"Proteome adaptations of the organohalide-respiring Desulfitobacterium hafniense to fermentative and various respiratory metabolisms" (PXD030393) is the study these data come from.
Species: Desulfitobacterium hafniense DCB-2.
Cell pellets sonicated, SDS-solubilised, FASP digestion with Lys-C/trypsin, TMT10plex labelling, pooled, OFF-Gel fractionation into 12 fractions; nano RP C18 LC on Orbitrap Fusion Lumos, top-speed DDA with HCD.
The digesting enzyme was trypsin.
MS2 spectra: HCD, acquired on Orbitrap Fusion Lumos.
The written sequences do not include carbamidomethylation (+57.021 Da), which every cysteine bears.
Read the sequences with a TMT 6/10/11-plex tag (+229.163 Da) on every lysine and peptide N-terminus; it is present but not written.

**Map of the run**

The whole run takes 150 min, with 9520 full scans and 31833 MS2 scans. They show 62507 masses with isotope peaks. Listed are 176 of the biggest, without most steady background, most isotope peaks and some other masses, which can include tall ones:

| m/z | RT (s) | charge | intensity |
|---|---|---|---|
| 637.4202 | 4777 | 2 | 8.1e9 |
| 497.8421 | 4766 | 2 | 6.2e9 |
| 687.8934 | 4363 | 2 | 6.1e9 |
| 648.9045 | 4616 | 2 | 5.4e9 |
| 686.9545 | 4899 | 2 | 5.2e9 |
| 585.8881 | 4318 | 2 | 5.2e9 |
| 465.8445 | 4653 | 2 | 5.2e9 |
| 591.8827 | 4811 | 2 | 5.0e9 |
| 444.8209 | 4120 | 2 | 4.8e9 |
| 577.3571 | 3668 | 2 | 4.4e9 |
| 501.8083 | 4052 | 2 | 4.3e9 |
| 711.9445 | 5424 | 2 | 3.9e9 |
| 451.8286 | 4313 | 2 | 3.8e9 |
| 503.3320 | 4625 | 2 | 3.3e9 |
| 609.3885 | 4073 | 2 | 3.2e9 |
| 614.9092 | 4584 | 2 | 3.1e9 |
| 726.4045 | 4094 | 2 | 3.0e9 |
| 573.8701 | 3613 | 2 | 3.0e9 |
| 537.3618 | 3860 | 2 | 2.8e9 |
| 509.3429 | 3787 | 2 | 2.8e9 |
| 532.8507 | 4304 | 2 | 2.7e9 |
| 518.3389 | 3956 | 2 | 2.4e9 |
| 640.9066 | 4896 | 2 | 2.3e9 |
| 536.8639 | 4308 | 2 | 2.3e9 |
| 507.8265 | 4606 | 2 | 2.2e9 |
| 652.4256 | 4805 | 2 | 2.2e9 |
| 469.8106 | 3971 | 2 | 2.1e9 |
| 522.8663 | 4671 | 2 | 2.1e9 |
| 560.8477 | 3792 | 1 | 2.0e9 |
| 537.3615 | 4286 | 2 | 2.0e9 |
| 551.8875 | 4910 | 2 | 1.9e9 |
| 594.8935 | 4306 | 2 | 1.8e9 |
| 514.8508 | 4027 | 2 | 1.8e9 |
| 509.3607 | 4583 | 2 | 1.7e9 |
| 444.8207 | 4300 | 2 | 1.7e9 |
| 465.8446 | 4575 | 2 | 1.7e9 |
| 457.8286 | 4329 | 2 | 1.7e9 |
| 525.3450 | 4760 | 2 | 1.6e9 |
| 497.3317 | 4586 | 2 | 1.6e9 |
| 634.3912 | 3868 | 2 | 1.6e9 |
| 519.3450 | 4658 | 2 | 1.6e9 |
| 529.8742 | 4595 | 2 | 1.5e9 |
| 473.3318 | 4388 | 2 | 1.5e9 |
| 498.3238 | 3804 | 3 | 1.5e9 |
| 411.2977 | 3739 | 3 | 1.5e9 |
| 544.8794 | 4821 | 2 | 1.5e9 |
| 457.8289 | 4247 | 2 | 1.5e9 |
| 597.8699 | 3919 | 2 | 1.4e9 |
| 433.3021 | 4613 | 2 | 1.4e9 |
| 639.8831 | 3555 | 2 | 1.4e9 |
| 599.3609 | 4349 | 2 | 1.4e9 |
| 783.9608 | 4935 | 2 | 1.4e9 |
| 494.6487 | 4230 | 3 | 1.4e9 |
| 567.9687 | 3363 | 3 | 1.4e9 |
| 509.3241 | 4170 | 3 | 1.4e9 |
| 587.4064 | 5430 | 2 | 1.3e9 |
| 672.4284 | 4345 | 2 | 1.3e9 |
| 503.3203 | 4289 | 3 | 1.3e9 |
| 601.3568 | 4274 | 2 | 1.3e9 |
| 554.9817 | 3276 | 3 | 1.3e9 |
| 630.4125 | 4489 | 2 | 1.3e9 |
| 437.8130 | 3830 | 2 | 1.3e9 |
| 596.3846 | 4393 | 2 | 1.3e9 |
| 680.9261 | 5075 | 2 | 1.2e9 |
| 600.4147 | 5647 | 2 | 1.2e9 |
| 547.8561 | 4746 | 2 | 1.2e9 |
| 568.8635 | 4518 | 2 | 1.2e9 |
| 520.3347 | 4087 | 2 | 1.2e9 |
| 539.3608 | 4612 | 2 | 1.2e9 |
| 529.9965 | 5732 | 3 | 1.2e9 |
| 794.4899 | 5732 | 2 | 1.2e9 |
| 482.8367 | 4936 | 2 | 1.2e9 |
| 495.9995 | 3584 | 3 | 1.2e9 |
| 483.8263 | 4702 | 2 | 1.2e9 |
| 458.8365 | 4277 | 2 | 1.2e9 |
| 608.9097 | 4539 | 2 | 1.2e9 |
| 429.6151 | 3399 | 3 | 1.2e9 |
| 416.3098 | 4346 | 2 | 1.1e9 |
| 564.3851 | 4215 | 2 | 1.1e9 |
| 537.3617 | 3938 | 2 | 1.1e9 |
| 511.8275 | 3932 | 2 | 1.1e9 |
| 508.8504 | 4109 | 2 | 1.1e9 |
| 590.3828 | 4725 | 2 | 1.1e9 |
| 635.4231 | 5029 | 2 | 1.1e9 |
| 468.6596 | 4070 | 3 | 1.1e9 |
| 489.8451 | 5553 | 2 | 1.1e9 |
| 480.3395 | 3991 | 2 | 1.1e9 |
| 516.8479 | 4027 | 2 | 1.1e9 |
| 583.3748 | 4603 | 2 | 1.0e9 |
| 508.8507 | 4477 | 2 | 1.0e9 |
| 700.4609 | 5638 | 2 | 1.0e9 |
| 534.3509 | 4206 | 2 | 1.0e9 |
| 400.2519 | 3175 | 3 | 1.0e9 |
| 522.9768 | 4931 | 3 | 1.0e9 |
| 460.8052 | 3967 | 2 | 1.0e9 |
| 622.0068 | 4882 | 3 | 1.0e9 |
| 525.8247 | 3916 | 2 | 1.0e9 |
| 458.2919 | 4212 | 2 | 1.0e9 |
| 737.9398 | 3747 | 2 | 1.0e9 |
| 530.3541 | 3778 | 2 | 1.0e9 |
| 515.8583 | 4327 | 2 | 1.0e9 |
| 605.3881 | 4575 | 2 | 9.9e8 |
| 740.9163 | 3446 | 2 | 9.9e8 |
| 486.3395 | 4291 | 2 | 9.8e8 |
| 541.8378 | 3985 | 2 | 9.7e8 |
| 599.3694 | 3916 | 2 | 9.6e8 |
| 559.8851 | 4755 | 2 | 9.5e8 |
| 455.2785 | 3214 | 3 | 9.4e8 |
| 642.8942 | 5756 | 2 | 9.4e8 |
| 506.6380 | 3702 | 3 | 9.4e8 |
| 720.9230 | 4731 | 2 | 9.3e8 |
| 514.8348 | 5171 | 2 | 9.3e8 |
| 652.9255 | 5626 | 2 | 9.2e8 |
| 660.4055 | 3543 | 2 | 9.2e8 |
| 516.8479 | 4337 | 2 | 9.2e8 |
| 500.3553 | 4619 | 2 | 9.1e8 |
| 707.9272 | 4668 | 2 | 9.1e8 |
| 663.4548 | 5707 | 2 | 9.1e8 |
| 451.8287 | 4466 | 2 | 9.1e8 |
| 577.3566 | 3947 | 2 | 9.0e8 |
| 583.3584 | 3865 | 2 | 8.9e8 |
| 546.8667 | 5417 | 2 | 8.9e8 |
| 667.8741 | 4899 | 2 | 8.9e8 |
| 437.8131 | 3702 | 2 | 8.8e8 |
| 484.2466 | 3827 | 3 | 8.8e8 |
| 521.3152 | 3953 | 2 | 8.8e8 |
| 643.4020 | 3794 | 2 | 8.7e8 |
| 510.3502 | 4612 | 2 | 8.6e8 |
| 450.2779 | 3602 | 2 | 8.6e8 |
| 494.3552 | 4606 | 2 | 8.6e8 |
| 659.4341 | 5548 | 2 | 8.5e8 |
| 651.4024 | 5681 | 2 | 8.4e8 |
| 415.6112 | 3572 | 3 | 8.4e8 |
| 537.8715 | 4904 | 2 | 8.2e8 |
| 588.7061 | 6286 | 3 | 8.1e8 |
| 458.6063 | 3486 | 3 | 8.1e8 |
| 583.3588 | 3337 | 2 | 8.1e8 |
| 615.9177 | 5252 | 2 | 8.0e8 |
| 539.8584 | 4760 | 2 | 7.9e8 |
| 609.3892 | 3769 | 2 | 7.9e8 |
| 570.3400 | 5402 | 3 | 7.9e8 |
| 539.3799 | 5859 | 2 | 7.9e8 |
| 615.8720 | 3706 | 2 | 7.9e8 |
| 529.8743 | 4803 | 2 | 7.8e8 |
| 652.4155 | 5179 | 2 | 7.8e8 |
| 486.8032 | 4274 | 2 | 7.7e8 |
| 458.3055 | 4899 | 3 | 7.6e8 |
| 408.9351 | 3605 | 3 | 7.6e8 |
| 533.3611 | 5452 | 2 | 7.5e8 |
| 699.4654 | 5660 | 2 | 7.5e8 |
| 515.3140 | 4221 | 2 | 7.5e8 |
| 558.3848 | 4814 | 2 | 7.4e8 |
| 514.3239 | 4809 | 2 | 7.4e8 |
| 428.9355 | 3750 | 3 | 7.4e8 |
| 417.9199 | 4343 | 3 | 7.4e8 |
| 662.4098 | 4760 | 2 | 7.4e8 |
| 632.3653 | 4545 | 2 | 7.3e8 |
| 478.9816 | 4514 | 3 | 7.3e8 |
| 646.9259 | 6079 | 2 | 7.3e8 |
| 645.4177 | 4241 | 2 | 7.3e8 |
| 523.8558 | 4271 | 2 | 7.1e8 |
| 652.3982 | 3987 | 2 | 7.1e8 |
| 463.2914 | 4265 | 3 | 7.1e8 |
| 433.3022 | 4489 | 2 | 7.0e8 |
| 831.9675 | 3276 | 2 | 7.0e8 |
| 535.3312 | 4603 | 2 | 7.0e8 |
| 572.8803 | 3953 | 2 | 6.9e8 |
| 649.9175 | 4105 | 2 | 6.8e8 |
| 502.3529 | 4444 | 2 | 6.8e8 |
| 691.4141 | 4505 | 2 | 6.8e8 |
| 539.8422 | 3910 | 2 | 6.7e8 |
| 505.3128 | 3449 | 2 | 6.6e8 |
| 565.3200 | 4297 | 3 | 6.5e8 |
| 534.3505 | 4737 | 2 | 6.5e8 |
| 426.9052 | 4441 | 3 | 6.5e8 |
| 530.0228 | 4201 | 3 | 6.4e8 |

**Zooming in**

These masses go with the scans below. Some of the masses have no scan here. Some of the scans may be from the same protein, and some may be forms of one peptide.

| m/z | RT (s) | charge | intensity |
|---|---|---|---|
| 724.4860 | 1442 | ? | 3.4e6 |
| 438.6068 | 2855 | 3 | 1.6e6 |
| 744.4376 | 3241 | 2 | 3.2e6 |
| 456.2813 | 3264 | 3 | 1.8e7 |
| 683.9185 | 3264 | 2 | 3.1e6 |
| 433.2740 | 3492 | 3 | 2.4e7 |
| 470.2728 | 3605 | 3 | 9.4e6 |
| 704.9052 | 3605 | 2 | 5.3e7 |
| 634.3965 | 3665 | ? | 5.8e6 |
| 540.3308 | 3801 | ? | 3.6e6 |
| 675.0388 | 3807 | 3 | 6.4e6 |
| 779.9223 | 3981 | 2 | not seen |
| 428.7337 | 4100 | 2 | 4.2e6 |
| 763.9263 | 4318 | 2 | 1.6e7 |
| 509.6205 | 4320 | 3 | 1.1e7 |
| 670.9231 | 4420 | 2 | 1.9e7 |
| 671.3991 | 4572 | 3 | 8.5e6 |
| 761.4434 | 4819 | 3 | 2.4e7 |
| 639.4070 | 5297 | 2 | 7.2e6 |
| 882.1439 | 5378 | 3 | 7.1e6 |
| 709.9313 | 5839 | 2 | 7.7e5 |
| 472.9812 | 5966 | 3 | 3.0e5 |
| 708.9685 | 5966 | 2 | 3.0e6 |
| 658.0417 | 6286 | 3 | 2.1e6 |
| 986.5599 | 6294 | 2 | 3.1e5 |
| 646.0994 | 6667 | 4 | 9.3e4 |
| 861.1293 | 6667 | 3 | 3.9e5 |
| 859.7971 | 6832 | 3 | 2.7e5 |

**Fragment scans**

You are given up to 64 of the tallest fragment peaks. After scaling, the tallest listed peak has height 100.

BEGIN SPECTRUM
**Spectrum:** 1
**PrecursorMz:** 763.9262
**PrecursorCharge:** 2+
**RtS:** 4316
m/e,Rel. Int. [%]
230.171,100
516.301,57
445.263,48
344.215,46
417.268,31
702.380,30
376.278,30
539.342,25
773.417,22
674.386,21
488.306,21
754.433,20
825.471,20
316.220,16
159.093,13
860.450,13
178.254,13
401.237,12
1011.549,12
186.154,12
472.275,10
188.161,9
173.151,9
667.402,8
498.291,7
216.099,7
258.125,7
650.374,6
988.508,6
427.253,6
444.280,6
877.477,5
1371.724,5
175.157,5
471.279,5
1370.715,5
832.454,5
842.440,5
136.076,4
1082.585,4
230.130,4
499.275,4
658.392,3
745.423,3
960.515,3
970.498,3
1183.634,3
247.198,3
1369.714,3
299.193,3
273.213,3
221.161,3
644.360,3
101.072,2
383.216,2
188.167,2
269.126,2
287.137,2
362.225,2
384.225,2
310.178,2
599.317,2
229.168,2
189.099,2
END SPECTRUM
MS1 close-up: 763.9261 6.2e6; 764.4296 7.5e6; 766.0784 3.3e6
Best match: NTAWASQYK (high, 99%)
From: Molybdopterin oxidoreductase (Dhaf_3471, B8FQ28)
Labelled peaks: y1 376.28; y2 539.34; y3 667.40; y4 754.43; y5 825.47; y6 1011.55; y7 1082.59; y8 1183.63; b1 344.22; b2 445.26; b3 516.30; b4 702.38; b5 773.42; b6 860.45; b7 988.51; y3-NH3 650.37; b2-H2O 427.25; b3-H2O 498.29; b3-NH3 499.28; b6-H2O 842.44; b7-H2O 970.50; a1 316.22; a2 417.27; a3 488.31; a4 674.39; a5 745.42; a6 832.45; a7 960.52; int. SQ 216.10; int. AW-CO 230.13; int. AW 258.13; int. ASQ-H2O 269.13; int. ASQ 287.14; immonium Q 101.07; immonium Y 136.08; immonium W 159.09; tag ion 230.17

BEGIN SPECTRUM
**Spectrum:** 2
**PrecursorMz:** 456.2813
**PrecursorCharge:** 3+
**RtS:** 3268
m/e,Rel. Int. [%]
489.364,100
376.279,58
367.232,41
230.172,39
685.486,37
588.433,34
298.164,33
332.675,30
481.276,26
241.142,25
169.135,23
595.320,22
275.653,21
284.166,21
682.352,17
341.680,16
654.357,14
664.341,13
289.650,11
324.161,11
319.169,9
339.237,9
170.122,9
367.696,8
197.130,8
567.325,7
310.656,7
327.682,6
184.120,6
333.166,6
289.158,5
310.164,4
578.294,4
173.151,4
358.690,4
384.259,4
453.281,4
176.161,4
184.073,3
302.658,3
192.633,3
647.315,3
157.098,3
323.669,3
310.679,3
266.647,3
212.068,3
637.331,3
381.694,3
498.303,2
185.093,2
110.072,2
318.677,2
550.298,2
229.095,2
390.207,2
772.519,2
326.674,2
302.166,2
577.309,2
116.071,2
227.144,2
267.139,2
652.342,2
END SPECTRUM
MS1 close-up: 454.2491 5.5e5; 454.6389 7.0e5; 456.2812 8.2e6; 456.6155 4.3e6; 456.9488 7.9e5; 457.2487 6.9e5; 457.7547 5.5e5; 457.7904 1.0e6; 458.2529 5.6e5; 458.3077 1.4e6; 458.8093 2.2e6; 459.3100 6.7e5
Best match: HNNSPVLK (high, 99%)
From: Chromate transporter (Dhaf_2841, B8FXE6)
Labelled peaks: y1 376.28; y2 489.36; y3 588.43; y4 685.49; y5 772.52; b1 367.23; b1^2 184.12; b2 481.28; b2^2 241.14; b3 595.32; b3^2 298.16; b4 682.35; b4^2 341.68; b5^2 390.21; b3-H2O 577.31; b3-NH3 578.29; b3-H2O^2 289.16; b3-NH3^2 289.65; b4-H2O 664.34; b4-H2O^2 332.68; b4-NH3^2 333.17; b5-NH3^2 381.69; a1 339.24; a2 453.28; a3 567.33; a4 654.36; int. SP-CO 157.10; int. PV-CO 169.14; int. SP 185.09; int. PV 197.13; int. NN 229.10; immonium H 110.07; tag ion 230.17

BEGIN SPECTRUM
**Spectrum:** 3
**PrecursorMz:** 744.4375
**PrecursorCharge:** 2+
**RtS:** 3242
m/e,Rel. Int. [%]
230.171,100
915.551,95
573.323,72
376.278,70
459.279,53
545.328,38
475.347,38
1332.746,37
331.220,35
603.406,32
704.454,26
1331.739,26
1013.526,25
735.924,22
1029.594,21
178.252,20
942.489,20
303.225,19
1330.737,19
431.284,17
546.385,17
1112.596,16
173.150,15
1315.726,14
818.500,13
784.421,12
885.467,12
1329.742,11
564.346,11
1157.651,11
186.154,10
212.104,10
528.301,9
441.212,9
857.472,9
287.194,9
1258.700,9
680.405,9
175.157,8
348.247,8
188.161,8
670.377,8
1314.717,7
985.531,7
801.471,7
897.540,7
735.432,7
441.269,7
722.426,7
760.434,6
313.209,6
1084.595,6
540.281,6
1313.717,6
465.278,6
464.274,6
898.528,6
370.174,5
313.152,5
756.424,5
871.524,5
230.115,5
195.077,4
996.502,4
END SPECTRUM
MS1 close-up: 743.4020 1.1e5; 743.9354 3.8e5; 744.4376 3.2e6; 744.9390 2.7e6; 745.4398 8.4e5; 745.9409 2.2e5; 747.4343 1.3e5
Best match: TQNPNTGAVK (high, 99%)
From: Molybdopterin oxidoreductase (Dhaf_3471, B8FQ28)
Labelled peaks: y1 376.28; y2 475.35; y3 546.39; y4 603.41; y5 704.45; y6 818.50; y7 915.55; y8 1029.59; y9 1157.65; b1 331.22; b2 459.28; b3 573.32; b4 670.38; b5 784.42; b6 885.47; b7 942.49; b8 1013.53; b9 1112.60; y6-NH3 801.47; y7-H2O 897.54; y7-NH3 898.53; b2-H2O 441.27; b8-NH3 996.50; a1 303.23; a2 431.28; a3 545.33; a5 756.42; a6 857.47; a8 985.53; a9 1084.60; parent-H2O^2 735.43; parent-NH3^2 735.92; int. NP 212.10; int. TGA 230.12; int. PNT 313.15; int. PNTG 370.17; int. PNTGA 441.21; int. PNTGAV 540.28; tag ion 230.17

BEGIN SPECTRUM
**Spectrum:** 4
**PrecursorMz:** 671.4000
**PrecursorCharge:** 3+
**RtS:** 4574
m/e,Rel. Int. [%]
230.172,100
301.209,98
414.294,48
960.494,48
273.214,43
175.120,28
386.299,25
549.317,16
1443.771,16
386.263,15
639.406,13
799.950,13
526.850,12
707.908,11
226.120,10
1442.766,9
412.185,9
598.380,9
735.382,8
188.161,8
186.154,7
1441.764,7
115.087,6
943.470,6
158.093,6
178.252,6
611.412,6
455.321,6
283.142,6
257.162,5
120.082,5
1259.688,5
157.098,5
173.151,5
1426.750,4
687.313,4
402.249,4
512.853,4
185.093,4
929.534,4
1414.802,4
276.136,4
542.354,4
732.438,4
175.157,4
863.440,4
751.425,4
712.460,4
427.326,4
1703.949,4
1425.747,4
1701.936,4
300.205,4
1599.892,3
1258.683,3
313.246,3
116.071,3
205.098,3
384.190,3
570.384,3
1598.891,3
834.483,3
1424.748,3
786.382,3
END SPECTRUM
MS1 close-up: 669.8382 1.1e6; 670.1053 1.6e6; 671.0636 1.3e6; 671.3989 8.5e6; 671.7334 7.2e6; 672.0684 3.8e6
Best match: AIPSPKPQGEFGAVR (high, 99%)
From: Molybdopterin oxidoreductase (Dhaf_3471, B8FQ28)
Labelled peaks: y1 175.12; y4 402.25; y5 549.32; y7 735.38; y8 863.44; y9 960.49; y11 1414.80; y11^2 707.91; y12^2 751.43; y13 1598.89; y13^2 799.95; b1 301.21; b2 414.29; b4 598.38; b6^2 526.85; b8^2 639.41; b10^2 732.44; b12^2 834.48; y1-NH3 158.09; y2-NH3 257.16; y9-NH3 943.47; a1 273.21; a2 386.30; a4 570.38; int. PS-CO 157.10; int. PS 185.09; int. FG 205.10; int. PQ 226.12; int. FGA 276.14; int. PQG 283.14; int. PQGE 412.19; int. PK-CO 427.33; int. PK 455.32; int. SPK 542.35; immonium F 120.08; tag ion 230.17; y13 13C 1599.89

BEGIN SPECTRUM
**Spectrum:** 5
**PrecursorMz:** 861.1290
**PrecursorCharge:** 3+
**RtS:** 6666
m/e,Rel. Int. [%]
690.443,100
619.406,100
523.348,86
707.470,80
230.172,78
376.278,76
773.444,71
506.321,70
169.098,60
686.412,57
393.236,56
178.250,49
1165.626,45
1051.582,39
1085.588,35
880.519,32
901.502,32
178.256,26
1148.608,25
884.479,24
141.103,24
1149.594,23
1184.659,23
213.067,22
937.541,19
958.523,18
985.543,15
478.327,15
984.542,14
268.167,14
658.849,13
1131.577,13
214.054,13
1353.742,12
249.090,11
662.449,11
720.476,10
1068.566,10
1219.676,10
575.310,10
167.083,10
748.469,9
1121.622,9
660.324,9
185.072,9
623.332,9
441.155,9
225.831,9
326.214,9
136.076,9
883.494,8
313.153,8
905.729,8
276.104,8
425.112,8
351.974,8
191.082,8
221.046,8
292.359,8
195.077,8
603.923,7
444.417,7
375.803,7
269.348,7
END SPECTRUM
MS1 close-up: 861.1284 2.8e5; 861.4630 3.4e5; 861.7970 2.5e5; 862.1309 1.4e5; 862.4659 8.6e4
Best match: YLLAW[Trp->Kynurenin]GNNPAVTM[Oxidation]QSYFK (fairly high, 90%)
From: Molybdopterin oxidoreductase (Dhaf_3471, B8FQ28)
Labelled peaks: y1 376.28; y2 523.35; y3 686.41; y4 773.44; y5 901.50; y7 1149.59; b1 393.24; b2 506.32; b3 619.41; b4 690.44; b5 880.52; b6 937.54; b7 1051.58; b8 1165.63; y5-H2O 883.49; y5-NH3 884.48; y6-CH4SO 984.54; y7-CH4SO 1085.59; y7-H2O 1131.58; y8-CH4SO 1184.66; b8-NH3 1148.61; a2 478.33; a4 662.45; int. PA-CO 141.10; int. PA 169.10; int. TM[Oxidation] 249.09; int. PAV 268.17; int. M[Oxidation]Q 276.10; immonium Y 136.08; tag ion 230.17; y6-CH4SO 13C 985.54

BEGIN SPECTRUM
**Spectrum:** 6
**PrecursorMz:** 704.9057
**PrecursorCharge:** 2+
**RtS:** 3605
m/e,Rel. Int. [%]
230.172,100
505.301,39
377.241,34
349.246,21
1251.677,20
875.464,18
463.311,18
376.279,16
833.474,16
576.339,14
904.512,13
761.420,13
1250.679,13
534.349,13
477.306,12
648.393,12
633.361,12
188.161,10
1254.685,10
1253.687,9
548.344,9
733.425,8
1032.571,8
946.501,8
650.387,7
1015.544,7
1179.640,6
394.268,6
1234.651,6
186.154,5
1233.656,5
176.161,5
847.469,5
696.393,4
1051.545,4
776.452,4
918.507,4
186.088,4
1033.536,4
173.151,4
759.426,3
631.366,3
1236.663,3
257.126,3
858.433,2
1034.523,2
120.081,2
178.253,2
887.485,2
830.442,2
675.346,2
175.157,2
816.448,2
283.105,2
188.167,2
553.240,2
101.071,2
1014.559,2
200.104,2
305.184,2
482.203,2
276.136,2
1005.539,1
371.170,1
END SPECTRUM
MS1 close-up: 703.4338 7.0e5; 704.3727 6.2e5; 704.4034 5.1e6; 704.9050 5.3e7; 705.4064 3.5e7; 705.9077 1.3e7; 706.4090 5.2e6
Best match: FQAGQNASK (high, 99%)
From: DUF881 domain-containing protein (Dhaf_0147, B8FZD2)
Labelled peaks: y1 376.28; y2 463.31; y3 534.35; y4 648.39; y5 776.45; y6 833.47; y7 904.51; y8 1032.57; b1 377.24; b2 505.30; b3 576.34; b4 633.36; b5 761.42; b6 875.46; b7 946.50; b8 1033.54; y4-NH3 631.37; y5-NH3 759.43; y6-NH3 816.45; y7-NH3 887.49; y8-H2O 1014.56; y8-NH3 1015.54; b6-NH3 858.43; a1 349.25; a2 477.31; a3 548.34; a5 733.43; a6 847.47; a7 918.51; a8 1005.54; parent-NH3^2 696.39; int. GQ 186.09; int. QA 200.10; int. QAG 257.13; int. AGQN 371.17; immonium Q 101.07; immonium F 120.08; tag ion 230.17

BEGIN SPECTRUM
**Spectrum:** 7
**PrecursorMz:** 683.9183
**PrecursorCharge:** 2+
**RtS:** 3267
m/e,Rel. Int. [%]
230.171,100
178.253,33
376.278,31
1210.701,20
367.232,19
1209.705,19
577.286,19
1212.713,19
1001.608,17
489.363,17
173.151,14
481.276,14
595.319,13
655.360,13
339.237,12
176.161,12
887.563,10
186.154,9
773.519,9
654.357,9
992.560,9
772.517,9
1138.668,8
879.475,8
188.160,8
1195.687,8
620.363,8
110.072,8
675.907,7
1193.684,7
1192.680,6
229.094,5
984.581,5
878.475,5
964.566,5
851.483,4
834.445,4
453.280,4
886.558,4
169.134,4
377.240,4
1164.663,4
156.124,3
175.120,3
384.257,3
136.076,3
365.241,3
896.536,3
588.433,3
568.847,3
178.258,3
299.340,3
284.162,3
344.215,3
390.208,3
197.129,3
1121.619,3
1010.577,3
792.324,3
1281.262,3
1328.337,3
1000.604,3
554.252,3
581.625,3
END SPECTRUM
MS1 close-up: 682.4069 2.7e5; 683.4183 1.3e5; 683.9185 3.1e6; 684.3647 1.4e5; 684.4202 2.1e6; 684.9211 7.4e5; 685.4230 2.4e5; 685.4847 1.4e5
The same neutral mass as scan 2, in a different charge state and at about the same time. The peaks in common include that scan's b1, b2, b3, b5^2, y1, y2, y3 and y5.
Best match: HNNSPVLK (high, 99%)
From: Chromate transporter (Dhaf_2841, B8FXE6)
Labelled peaks: y1 376.28; y2 489.36; y3 588.43; y5 772.52; y6 886.56; y7 1000.60; b1 367.23; b2 481.28; b3 595.32; b5^2 390.21; b6 878.48; a1 339.24; a2 453.28; int. SPV 284.16; immonium H 110.07; tag ion 230.17

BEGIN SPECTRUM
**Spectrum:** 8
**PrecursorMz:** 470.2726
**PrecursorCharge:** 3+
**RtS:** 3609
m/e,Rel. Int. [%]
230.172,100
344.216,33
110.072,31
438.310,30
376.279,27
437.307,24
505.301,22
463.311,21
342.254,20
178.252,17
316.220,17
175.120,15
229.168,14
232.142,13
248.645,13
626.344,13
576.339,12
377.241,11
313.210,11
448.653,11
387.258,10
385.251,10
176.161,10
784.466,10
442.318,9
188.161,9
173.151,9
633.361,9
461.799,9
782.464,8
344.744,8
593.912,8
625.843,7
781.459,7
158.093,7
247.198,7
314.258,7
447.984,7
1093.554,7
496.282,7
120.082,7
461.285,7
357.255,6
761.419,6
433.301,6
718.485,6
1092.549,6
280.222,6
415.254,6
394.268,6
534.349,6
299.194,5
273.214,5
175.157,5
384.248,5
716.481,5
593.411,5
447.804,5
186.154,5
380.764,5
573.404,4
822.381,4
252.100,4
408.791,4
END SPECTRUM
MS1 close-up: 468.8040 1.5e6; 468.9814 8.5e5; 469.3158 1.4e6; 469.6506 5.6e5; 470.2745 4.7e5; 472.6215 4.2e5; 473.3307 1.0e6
The same neutral mass as scan 6, at another charge and at about the same time. Shared peaks include scan 6's b1, b2, b3, b4, b5, y1, y2 and y3.
Best match: FQAGQNASK (high, 99%)
From: DUF881 domain-containing protein (Dhaf_0147, B8FZD2)
Labelled peaks: y1 376.28; y2 463.31; y3 534.35; b1 377.24; b2 505.30; b3 576.34; b4 633.36; b5 761.42; immonium F 120.08; tag ion 230.17

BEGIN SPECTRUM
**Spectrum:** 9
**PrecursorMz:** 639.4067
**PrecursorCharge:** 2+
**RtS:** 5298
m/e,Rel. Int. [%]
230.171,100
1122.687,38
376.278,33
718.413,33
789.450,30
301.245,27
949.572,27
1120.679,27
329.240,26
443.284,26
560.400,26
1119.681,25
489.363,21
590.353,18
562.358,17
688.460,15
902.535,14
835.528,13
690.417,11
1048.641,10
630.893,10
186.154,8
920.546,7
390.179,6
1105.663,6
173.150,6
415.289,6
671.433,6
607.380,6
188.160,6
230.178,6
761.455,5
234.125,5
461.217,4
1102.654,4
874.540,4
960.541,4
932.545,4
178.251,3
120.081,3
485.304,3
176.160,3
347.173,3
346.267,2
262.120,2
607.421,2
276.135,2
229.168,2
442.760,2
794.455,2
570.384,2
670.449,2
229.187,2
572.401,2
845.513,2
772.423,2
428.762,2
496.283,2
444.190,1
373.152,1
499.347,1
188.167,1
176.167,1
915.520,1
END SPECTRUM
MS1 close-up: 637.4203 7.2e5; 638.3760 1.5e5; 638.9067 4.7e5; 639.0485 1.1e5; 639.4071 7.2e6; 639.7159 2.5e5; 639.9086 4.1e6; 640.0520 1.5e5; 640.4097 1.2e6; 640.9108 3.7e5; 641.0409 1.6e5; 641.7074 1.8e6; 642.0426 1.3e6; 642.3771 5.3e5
Best match: VNFQALK (high, 99%)
From: Chromosome segregation ATPase-like protein (Dhaf_2035, B8FRF7)
Labelled peaks: y1 376.28; y2 489.36; y3 560.40; y4 688.46; y5 835.53; y6 949.57; b1 329.24; b2 443.28; b3 590.35; b4 718.41; b5 789.45; b6 902.54; y4-H2O 670.45; y4-NH3 671.43; y6-NH3 932.55; b5-NH3 772.42; a1 301.25; a2 415.29; a3 562.36; a4 690.42; a5 761.46; a6 874.54; parent-NH3^2 630.89; int. NF-CO 234.13; int. NF 262.12; int. FQ 276.14; int. FQA 347.17; int. NFQ 390.18; int. NFQA 461.22; immonium F 120.08; tag ion 230.17

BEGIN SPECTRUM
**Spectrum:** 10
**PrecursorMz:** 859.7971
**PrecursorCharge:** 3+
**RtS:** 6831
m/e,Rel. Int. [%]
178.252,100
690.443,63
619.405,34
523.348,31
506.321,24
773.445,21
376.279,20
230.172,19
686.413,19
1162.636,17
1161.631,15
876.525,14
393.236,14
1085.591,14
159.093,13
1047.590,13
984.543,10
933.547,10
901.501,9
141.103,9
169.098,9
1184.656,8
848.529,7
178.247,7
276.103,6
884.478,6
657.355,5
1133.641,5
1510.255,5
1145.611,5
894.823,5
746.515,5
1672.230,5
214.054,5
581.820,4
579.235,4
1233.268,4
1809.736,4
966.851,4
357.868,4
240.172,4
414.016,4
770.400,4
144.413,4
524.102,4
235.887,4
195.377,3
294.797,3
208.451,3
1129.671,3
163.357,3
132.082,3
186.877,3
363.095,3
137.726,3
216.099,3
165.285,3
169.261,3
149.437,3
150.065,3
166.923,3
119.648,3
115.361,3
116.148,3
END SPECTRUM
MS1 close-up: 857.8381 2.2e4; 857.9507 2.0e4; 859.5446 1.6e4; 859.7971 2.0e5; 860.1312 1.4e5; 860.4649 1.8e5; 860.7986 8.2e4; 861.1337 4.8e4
Against scan 5, this peptide measures about 4.00 Da lighter. The peaks in common include scan 5's b2, b3, b4, y1, y2, y3, y4 and y5. Shifted by that mass: that scan's b5 to 876.53, b6 to 933.55, b7 to 1047.59, b8 to 1161.63.
Best match: YLLAWGNNPAVTM[Oxidation]QSYFK (high, 99%)
From: Molybdopterin oxidoreductase (Dhaf_3471, B8FQ28)
Labelled peaks: y1 376.28; y2 523.35; y3 686.41; y4 773.45; y5 901.50; b1 393.24; b2 506.32; b3 619.41; b4 690.44; b5 876.53; b6 933.55; b7 1047.59; b8 1161.63; y5-NH3 884.48; y6-CH4SO 984.54; y7-CH4SO 1085.59; y8-CH4SO 1184.66; a5 848.53; a8 1133.64; int. PA-CO 141.10; int. PA 169.10; int. QS 216.10; int. M[Oxidation]Q 276.10; immonium W 159.09; tag ion 230.17; b8 13C 1162.64

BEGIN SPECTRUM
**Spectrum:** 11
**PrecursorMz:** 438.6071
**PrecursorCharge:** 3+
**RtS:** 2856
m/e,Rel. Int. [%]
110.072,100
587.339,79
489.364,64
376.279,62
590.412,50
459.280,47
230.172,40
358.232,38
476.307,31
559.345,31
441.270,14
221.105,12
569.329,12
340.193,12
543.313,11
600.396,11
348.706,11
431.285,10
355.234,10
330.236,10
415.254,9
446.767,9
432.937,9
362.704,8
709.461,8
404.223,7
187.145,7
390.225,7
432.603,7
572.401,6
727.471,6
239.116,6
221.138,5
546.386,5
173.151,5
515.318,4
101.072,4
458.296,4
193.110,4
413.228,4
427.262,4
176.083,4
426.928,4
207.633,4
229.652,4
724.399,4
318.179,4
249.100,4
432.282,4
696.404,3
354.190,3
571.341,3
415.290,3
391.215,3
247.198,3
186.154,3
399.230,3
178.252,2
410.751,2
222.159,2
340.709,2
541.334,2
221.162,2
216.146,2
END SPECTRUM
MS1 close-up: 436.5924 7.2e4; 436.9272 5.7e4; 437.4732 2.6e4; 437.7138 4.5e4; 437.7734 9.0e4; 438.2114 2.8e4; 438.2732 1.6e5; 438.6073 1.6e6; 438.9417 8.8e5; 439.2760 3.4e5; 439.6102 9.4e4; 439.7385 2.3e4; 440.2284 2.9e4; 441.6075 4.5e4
Best match: QTQHTLK (high, 99%)
From: Chromosome segregation ATPase-like protein (Dhaf_2035, B8FRF7)
Labelled peaks: y1 376.28; y2 489.36; y3 590.41; y4 727.47; b1 358.23; b2 459.28; b3 587.34; b4 724.40; b4^2 362.70; b5^2 413.23; y3-H2O 572.40; y4-H2O 709.46; y4-H2O^2 355.23; b2-H2O 441.27; b3-H2O 569.33; b4-NH3^2 354.19; b5-H2O^2 404.22; a1 330.24; a2 431.29; a3 559.35; a4 696.40; parent-H2O^3 432.60; int. HT-H2O 221.11; int. HT 239.12; immonium Q 101.07; immonium H 110.07; tag ion 230.17; parent-H2O^3 13C 432.94

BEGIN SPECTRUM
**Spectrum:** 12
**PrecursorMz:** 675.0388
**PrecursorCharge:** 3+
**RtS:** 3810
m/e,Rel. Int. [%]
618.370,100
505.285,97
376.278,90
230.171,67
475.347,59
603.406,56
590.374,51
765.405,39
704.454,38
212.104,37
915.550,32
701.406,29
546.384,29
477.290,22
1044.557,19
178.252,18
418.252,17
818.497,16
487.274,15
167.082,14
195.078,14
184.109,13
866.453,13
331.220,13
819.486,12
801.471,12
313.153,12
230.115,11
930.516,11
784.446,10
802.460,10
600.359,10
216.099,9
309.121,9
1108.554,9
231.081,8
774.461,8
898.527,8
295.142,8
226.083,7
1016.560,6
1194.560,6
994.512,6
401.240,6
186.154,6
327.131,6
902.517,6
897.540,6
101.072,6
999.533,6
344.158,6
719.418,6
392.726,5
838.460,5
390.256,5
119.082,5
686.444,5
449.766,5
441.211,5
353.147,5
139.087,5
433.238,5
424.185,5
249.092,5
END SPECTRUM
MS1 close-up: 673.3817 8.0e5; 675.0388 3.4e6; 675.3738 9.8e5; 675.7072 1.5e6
Against scan 3, this peptide measures about 535.23 Da heavier. The peaks in common include scan 3's b1, y1, y2, y3, y4, y5, y6 and y7. Shifted by that mass: scan 3's b2 to 994.51 (b7 here), b3 to 1108.55 (b8 here).
Best match: TSSIM[Oxidation]TQNPNTGAVK (high, 99%)
From: Molybdopterin oxidoreductase (Dhaf_3471, B8FQ28)
Labelled peaks: y1 376.28; y2 475.35; y3 546.38; y4 603.41; y5 704.45; y6 818.50; y7 915.55; b1 331.22; b2 418.25; b3 505.29; b4 618.37; b5 765.41; b6 866.45; b7 994.51; b8 1108.55; y5-H2O 686.44; y6-NH3 801.47; y6-NH3^2 401.24; y7-H2O 897.54; y7-NH3 898.53; y7-NH3^2 449.77; b3-H2O 487.27; b4-H2O 600.36; b5-CH4SO 701.41; b6-CH4SO 802.46; b7-CH4SO 930.52; b8-CH4SO 1044.56; a2 390.26; a3 477.29; a4 590.37; a6 838.46; int. NP-CO 184.11; int. NP 212.10; int. NT 216.10; int. TQ 230.12; int. M[Oxidation]T-H2O 231.08; int. M[Oxidation]T 249.09; int. PNT-H2O 295.14; int. PNT 313.15; int. TQN 344.16; int. TQNP 441.21; immonium Q 101.07; tag ion 230.17

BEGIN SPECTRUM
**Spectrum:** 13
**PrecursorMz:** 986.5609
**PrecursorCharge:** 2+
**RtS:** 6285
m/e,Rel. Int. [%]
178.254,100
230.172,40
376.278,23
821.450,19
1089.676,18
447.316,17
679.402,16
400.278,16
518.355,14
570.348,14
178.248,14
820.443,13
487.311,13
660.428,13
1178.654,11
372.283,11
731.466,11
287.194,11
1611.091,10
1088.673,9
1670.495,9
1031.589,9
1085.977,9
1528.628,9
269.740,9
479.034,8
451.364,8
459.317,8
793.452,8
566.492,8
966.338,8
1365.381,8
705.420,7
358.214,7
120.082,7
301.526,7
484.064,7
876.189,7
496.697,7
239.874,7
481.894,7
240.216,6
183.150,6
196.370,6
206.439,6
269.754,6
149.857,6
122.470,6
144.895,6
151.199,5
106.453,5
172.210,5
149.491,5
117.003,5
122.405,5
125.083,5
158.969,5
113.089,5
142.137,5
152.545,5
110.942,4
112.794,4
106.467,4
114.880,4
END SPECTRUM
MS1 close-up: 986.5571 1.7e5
Best match: GISM[Oxidation]YSPLFAAAAAK (high, 99%)
From: Chromosome segregation ATPase-like protein (Dhaf_2035, B8FRF7)
Labelled peaks: y1 376.28; y2 447.32; y3 518.36; y5 660.43; y6 731.47; y9 1088.67; b1 287.19; b2 400.28; b3 487.31; b4-CH4SO 570.35; b6-CH4SO 820.44; a2 372.28; a3 459.32; int. PLF 358.21; immonium F 120.08; tag ion 230.17

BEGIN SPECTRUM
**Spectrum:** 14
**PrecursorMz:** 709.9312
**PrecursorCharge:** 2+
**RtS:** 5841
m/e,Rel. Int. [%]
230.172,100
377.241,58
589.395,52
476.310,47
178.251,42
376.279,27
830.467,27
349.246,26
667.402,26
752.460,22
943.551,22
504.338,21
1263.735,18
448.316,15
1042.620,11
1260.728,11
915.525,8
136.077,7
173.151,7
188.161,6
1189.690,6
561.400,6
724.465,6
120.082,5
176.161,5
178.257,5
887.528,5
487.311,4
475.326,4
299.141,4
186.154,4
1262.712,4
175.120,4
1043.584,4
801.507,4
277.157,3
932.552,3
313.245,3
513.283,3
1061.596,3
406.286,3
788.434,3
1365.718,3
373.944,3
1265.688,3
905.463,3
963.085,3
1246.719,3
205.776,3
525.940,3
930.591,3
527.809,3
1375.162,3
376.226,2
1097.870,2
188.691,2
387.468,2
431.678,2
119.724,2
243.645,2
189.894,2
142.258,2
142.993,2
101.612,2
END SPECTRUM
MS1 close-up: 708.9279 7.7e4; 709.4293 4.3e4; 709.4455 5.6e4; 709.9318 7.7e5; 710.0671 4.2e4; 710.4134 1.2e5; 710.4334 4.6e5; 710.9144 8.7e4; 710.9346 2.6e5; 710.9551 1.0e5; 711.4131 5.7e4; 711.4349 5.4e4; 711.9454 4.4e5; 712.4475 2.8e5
Best match: FVLYYQK (high, 99%)
From: Chromosome segregation ATPase-like protein (Dhaf_2035, B8FRF7)
Labelled peaks: y1 376.28; y2 504.34; y3 667.40; y4 830.47; y5 943.55; y6 1042.62; b1 377.24; b2 476.31; b3 589.40; b4 752.46; b5 915.53; b6 1043.58; y2-NH3 487.31; a1 349.25; a2 448.32; a3 561.40; a4 724.47; a5 887.53; int. LY 277.16; int. VLY 376.23; immonium F 120.08; immonium Y 136.08; tag ion 230.17

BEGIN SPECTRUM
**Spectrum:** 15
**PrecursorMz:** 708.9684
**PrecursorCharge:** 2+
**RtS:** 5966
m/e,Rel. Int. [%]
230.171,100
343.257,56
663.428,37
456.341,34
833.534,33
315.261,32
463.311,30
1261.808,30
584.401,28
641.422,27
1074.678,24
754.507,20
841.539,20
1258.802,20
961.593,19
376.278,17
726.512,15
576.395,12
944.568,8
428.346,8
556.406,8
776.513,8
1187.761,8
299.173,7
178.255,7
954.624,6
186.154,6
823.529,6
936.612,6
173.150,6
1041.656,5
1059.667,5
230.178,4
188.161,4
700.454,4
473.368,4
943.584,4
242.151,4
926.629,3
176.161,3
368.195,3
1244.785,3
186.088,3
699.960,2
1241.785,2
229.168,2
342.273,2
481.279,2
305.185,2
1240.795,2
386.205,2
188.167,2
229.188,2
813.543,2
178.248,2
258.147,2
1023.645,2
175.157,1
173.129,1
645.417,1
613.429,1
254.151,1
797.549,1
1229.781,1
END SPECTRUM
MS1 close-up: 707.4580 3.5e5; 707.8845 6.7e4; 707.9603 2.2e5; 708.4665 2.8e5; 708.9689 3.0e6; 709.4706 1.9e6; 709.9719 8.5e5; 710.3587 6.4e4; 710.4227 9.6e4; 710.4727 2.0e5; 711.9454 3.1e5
Best match: LLQGISISK (high, 99%)
From: Chromosome segregation ATPase-like protein (Dhaf_2035, B8FRF7)
Labelled peaks: y1 376.28; y2 463.31; y3 576.40; y4 663.43; y5 776.51; y6 833.53; y7 961.59; y8 1074.68; b1 343.26; b2 456.34; b3 584.40; b4 641.42; b5 754.51; b6 841.54; b7 954.62; b8 1041.66; y4-H2O 645.42; y7-H2O 943.58; y7-NH3 944.57; b6-H2O 823.53; b7-H2O 936.61; b8-H2O 1023.65; a1 315.26; a2 428.35; a3 556.41; a4 613.43; a5 726.51; a6 813.54; a7 926.63; parent-H2O^2 699.96; parent-NH3^2 700.45; int. QG 186.09; int. LQ 242.15; int. GIS 258.15; int. LQG 299.17; int. QGIS 386.21; tag ion 230.17

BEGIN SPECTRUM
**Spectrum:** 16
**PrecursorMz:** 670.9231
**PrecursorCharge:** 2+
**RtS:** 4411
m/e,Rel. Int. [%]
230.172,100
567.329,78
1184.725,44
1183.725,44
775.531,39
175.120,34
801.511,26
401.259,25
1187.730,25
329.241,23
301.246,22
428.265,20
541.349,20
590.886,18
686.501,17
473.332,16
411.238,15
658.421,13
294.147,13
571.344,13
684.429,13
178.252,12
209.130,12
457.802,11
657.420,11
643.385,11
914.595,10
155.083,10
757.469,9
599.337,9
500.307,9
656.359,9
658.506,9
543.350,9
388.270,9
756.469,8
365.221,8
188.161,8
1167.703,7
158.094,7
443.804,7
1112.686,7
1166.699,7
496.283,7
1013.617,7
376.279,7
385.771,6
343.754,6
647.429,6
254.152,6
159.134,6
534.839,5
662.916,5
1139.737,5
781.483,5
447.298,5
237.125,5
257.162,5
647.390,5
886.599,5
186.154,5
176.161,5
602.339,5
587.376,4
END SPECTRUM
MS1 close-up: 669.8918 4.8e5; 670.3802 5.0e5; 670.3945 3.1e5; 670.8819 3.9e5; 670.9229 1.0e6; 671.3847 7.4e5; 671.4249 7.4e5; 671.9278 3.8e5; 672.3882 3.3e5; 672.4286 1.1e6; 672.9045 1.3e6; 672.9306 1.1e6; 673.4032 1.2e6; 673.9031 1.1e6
Best match: VGNAIPSPK (fairly high, 90%)
From: Molybdopterin oxidoreductase (Dhaf_3471, B8FQ28)
Labelled peaks: y1 376.28; y2 473.33; y4 657.42; b1 329.24; b3 500.31; b4 571.34; b5 684.43; b6 781.48; a1 301.25; a4 543.35; tag ion 230.17

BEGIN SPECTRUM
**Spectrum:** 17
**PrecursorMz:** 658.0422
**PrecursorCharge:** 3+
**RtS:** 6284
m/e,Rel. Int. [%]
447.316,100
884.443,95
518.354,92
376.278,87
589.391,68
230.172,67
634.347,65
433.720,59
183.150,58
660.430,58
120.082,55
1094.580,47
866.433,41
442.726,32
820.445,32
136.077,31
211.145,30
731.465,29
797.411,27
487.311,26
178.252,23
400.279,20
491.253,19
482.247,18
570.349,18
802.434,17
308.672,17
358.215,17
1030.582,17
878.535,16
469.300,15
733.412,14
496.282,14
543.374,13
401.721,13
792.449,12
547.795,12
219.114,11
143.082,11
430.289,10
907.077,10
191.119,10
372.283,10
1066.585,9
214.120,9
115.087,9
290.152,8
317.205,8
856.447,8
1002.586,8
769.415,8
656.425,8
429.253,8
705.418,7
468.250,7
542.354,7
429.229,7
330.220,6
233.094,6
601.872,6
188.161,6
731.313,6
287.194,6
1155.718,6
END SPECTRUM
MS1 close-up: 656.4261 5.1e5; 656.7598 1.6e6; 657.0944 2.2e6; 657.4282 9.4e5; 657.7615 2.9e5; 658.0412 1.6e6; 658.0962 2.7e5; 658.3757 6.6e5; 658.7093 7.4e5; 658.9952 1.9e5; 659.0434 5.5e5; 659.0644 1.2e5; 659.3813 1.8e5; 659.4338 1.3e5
The same neutral mass as scan 13, in a different charge state and at about the same time. The peaks in common include that scan's b1, b2, b3, y1, y2, y3, y5 and y6.
Best match: GISM[Oxidation]YSPLFAAAAAK (high, 99%)
From: Chromosome segregation ATPase-like protein (Dhaf_2035, B8FRF7)
Labelled peaks: y1 376.28; y2 447.32; y3 518.35; y4 589.39; y5 660.43; y6 731.47; y7 878.54; b1 287.19; b2 400.28; b3 487.31; b4 634.35; b5 797.41; b6 884.44; b8 1094.58; y2-NH3 430.29; b3-H2O 469.30; b4-CH4SO 570.35; b5-CH4SO 733.41; b6-CH4SO 820.45; b6-H2O 866.43; b8-CH4SO 1030.58; a2 372.28; a5 769.42; a6 856.45; a8 1066.59; int. AA-CO 115.09; int. AA 143.08; int. PL-CO 183.15; int. FA-CO 191.12; int. PL 211.15; int. AAA 214.12; int. FA 219.11; int. FAA 290.15; int. PLF 358.22; int. PLFA 429.25; immonium F 120.08; immonium Y 136.08; tag ion 230.17

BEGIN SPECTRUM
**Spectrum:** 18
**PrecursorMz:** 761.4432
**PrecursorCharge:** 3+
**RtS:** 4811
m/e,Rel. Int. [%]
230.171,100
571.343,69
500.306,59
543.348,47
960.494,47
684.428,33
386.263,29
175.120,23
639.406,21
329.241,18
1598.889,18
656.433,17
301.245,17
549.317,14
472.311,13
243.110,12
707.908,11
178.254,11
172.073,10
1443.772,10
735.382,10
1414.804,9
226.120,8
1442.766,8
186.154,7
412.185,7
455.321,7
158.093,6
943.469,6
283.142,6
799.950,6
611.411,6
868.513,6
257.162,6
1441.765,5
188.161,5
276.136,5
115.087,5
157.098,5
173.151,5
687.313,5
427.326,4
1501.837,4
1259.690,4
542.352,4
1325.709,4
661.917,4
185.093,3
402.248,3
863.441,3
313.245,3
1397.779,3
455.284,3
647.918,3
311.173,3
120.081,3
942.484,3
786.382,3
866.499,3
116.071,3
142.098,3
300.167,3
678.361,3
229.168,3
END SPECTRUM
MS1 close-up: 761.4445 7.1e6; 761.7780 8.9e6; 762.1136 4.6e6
Against scan 4, the neutral mass is about 270.13 Da heavier. Recurring here: that scan's y5, y7, y8, y9, y11, y11^2, y13 and y13^2. Shifted by that mass, divided by the ion's charge: that scan's b1 to 571.34 (b4 here), b2 to 684.43 (b5 here), b4 to 868.51 (b7 here), b6^2 to 661.92 (b9^2 here).
Best match: VGNAIPSPKPQGEFGAVR (high, 99%)
From: Molybdopterin oxidoreductase (Dhaf_3471, B8FQ28)
Labelled peaks: y1 175.12; y4 402.25; y5 549.32; y6 678.36; y7 735.38; y8 863.44; y9 960.49; y11 1414.80; y11^2 707.91; y12 1501.84; y13 1598.89; y13^2 799.95; b1 329.24; b2 386.26; b3 500.31; b4 571.34; b5 684.43; b7 868.51; b9^2 661.92; y1-NH3 158.09; y2-NH3 257.16; y9-H2O 942.48; y9-NH3 943.47; y11-NH3 1397.78; a1 301.25; a3 472.31; a4 543.35; a5 656.43; int. PS-CO 157.10; int. GN 172.07; int. PS 185.09; int. PQ 226.12; int. GNA 243.11; int. FGA 276.14; int. PQG 283.14; int. PQGE 412.19; int. PK-CO 427.33; int. PK 455.32; int. SPK 542.35; int. PSPK 639.41; int. PKPQGE 866.50; immonium F 120.08; tag ion 230.17

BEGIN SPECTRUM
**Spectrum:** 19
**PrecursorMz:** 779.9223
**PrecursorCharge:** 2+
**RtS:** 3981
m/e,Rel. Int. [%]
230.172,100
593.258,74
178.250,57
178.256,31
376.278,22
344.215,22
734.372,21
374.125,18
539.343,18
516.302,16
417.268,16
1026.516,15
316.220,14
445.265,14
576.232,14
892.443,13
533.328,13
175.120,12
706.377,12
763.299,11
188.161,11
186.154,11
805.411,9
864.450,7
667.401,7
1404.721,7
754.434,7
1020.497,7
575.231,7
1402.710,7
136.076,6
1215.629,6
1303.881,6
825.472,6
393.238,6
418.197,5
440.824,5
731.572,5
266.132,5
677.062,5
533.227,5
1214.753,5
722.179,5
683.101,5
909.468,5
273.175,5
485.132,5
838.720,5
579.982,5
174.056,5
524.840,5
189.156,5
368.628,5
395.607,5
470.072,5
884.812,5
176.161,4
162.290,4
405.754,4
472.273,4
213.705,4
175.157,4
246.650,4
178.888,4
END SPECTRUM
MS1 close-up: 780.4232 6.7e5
Against scan 1, the neutral mass is about 31.99 Da heavier. Recurring here: scan 1's b1, b2, b3, y1, y2, y3, y4 and y5. Shifted by that mass: that scan's b4 to 734.37, b5 to 805.41, b6 to 892.44, b7 to 1020.50, y8 to 1215.63.
Best match: NTAW[Dioxidation]ASQYK (fairly high, 90%)
From: Molybdopterin oxidoreductase (Dhaf_3471, B8FQ28)
Labelled peaks: y1 376.28; y2 539.34; y3 667.40; y4 754.43; y5 825.47; y8 1215.63; b1 344.22; b2 445.27; b3 516.30; b4 734.37; b5 805.41; b6 892.44; b7 1020.50; y6-NH3 1026.52; a1 316.22; a2 417.27; a4 706.38; a6 864.45; immonium Y 136.08; tag ion 230.17

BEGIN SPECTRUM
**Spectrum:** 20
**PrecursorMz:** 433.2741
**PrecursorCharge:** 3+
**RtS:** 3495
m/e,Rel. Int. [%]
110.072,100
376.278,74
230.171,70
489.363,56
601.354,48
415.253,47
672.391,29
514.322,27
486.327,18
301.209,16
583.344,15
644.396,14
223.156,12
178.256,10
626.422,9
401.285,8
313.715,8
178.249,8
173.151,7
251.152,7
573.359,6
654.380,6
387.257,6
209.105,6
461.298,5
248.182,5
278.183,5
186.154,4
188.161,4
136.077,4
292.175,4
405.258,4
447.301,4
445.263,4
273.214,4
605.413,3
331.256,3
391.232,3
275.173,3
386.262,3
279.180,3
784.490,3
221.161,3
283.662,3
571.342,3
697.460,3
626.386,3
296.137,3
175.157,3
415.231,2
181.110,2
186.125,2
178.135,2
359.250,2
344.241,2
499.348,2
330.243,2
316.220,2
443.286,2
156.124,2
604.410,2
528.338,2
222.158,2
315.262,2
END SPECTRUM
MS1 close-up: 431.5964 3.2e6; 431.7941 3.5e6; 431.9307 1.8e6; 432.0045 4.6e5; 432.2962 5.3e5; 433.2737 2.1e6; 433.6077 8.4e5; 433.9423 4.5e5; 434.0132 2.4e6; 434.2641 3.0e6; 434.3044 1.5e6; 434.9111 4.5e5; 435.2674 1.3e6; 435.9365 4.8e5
Best match: ANVSAHIK (high, 99%)
From: Molybdopterin oxidoreductase (Dhaf_3471, B8FQ28)
Labelled peaks: y1 376.28; y2 489.36; y3 626.42; y3^2 313.72; y4 697.46; y5 784.49; b1 301.21; b2 415.25; b3 514.32; b4 601.35; b5 672.39; y1-NH3 359.25; b4-H2O 583.34; b5-H2O 654.38; a1 273.21; a2 387.26; a3 486.33; a4 573.36; a5 644.40; int. AH-CO 181.11; int. AH 209.11; int. HI-CO 223.16; int. HI 251.15; int. SAH 296.14; immonium H 110.07; tag ion 230.17

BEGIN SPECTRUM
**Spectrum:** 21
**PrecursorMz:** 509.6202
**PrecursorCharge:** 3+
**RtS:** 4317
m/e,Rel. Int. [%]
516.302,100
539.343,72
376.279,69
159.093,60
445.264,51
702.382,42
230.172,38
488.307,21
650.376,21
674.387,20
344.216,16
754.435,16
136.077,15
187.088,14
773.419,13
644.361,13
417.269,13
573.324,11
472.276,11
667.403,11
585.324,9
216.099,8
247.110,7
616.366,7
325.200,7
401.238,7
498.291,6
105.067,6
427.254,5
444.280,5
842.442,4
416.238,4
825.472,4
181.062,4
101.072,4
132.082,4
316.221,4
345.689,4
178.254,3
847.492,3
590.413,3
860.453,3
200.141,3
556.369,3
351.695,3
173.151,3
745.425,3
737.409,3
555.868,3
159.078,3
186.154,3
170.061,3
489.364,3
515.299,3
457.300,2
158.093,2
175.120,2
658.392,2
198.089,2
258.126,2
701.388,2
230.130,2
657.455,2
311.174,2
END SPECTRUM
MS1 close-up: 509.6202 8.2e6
The same neutral mass as scan 1, at another charge and at about the same time. Recurring here: scan 1's b4, b5, b6, y1, y2, y3, y4 and y5.
Best match: NTAWASQYK (high, 99%)
From: Molybdopterin oxidoreductase (Dhaf_3471, B8FQ28)
Labelled peaks: y1 376.28; y2 539.34; y3 667.40; y4 754.44; y5 825.47; b1 344.22; b2 445.26; b3 516.30; b4 702.38; b5 773.42; b6 860.45; y3-NH3 650.38; y4-NH3 737.41; b2-H2O 427.25; b3-H2O 498.29; b6-H2O 842.44; a1 316.22; a2 417.27; a3 488.31; a4 674.39; a5 745.43; int. AS 159.08; int. SQ-H2O 198.09; int. SQ 216.10; int. AW-CO 230.13; int. AW 258.13; immonium Q 101.07; immonium Y 136.08; immonium W 159.09; tag ion 230.17

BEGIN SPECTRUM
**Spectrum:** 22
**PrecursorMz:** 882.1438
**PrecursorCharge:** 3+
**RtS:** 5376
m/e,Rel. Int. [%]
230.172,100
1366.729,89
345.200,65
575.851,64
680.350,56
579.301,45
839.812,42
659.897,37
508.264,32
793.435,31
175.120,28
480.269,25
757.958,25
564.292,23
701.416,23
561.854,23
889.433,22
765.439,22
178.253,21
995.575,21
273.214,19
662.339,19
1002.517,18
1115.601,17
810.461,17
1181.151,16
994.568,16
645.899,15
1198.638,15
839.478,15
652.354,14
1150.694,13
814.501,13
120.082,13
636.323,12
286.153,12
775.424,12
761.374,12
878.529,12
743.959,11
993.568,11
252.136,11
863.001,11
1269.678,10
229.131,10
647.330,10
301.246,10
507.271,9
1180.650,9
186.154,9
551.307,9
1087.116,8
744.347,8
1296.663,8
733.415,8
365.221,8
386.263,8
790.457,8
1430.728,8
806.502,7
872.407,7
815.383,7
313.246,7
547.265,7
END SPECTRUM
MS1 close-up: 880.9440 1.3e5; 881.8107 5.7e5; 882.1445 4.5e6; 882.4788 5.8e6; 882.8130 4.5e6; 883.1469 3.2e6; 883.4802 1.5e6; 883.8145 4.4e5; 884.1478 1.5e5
Best match: DYATIKPAM[Oxidation]LIQNM[Oxidation]GGFQR (high, 99%)
From: Molybdopterin oxidoreductase (Dhaf_3471, B8FQ28)
Labelled peaks: y1 175.12; y4 507.27; y5 564.29; b1 345.20; b2 508.26; b3 579.30; b4 680.35; b5 793.44; b6 1150.69; b6^2 575.85; b8^2 659.90; b9^2 733.42; y2-NH3 286.15; y5-NH3 547.27; y6-CH4SO 647.33; y7-CH4SO 761.37; y8-CH4SO 889.43; y9-CH4SO 1002.52; y10-CH4SO 1115.60; y13-CH4SO 1430.73; b4-H2O 662.34; b5-H2O 775.42; a2 480.27; a3 551.31; a4 652.35; a5 765.44; immonium F 120.08; tag ion 230.17

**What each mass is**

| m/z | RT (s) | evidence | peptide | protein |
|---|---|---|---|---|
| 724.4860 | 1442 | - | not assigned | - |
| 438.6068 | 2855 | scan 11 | QTQHTLK | Chromosome segregation ATPase-like protein (B8FRF7) |
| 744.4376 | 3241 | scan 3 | TQNPNTGAVK | Molybdopterin oxidoreductase (B8FQ28) |
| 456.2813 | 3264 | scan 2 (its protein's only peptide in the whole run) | HNNSPVLK | Chromate transporter (B8FXE6) (rests on one peptide) |
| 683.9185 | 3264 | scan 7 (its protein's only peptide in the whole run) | HNNSPVLK | Chromate transporter (B8FXE6) (rests on one peptide) |
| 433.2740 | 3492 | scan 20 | ANVSAHIK | Molybdopterin oxidoreductase (B8FQ28) |
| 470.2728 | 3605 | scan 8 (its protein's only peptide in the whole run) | FQAGQNASK | DUF881 domain-containing protein (B8FZD2) (rests on one peptide) |
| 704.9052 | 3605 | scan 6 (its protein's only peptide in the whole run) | FQAGQNASK | DUF881 domain-containing protein (B8FZD2) (rests on one peptide) |
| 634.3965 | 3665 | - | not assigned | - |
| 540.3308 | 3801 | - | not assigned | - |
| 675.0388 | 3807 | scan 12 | TSSIM[Oxidation]TQNPNTGAVK | Molybdopterin oxidoreductase (B8FQ28) |
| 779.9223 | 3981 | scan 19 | NTAW[Dioxidation]ASQYK | Molybdopterin oxidoreductase (B8FQ28) |
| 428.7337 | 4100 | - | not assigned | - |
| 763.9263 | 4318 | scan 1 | NTAWASQYK | Molybdopterin oxidoreductase (B8FQ28) |
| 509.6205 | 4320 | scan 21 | NTAWASQYK | Molybdopterin oxidoreductase (B8FQ28) |
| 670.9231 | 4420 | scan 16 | VGNAIPSPK | Molybdopterin oxidoreductase (B8FQ28) |
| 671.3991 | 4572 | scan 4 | AIPSPKPQGEFGAVR | Molybdopterin oxidoreductase (B8FQ28) |
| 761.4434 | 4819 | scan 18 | VGNAIPSPKPQGEFGAVR | Molybdopterin oxidoreductase (B8FQ28) |
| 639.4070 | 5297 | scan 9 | VNFQALK | Chromosome segregation ATPase-like protein (B8FRF7) |
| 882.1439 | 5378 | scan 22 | DYATIKPAM[Oxidation]LIQNM[Oxidation]GGFQR | Molybdopterin oxidoreductase (B8FQ28) |
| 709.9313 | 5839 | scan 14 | FVLYYQK | Chromosome segregation ATPase-like protein (B8FRF7) |
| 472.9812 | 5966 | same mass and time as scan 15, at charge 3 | LLQGISISK | Chromosome segregation ATPase-like protein (B8FRF7) |
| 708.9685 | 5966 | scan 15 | LLQGISISK | Chromosome segregation ATPase-like protein (B8FRF7) |
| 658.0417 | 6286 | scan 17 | GISM[Oxidation]YSPLFAAAAAK | Chromosome segregation ATPase-like protein (B8FRF7) |
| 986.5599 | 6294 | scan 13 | GISM[Oxidation]YSPLFAAAAAK | Chromosome segregation ATPase-like protein (B8FRF7) |
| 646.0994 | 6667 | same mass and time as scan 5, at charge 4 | YLLAW[Trp->Kynurenin]GNNPAVTM[Oxidation]QSYFK | Molybdopterin oxidoreductase (B8FQ28) |
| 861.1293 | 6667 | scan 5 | YLLAW[Trp->Kynurenin]GNNPAVTM[Oxidation]QSYFK | Molybdopterin oxidoreductase (B8FQ28) |
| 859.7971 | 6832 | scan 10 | YLLAWGNNPAVTM[Oxidation]QSYFK | Molybdopterin oxidoreductase (B8FQ28) |

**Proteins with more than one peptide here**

- Scans 1, 3, 4, 5, 10, 12, 16, 18, 19, 20, 21 and 22: 9 peptides of Molybdopterin oxidoreductase (Dhaf_3471, B8FQ28). These scans cover residues 211-228, 341-349, 384-402, 442-459, 482-496 and 725-732 of its 778 residues.
- Scans 9, 11, 13, 14, 15 and 17: 5 peptides of Chromosome segregation ATPase-like protein (Dhaf_2035, B8FRF7). These scans cover residues 692-700, 812-818, 1043-1049, 1225-1231 and 1254-1268 of its 1370 residues.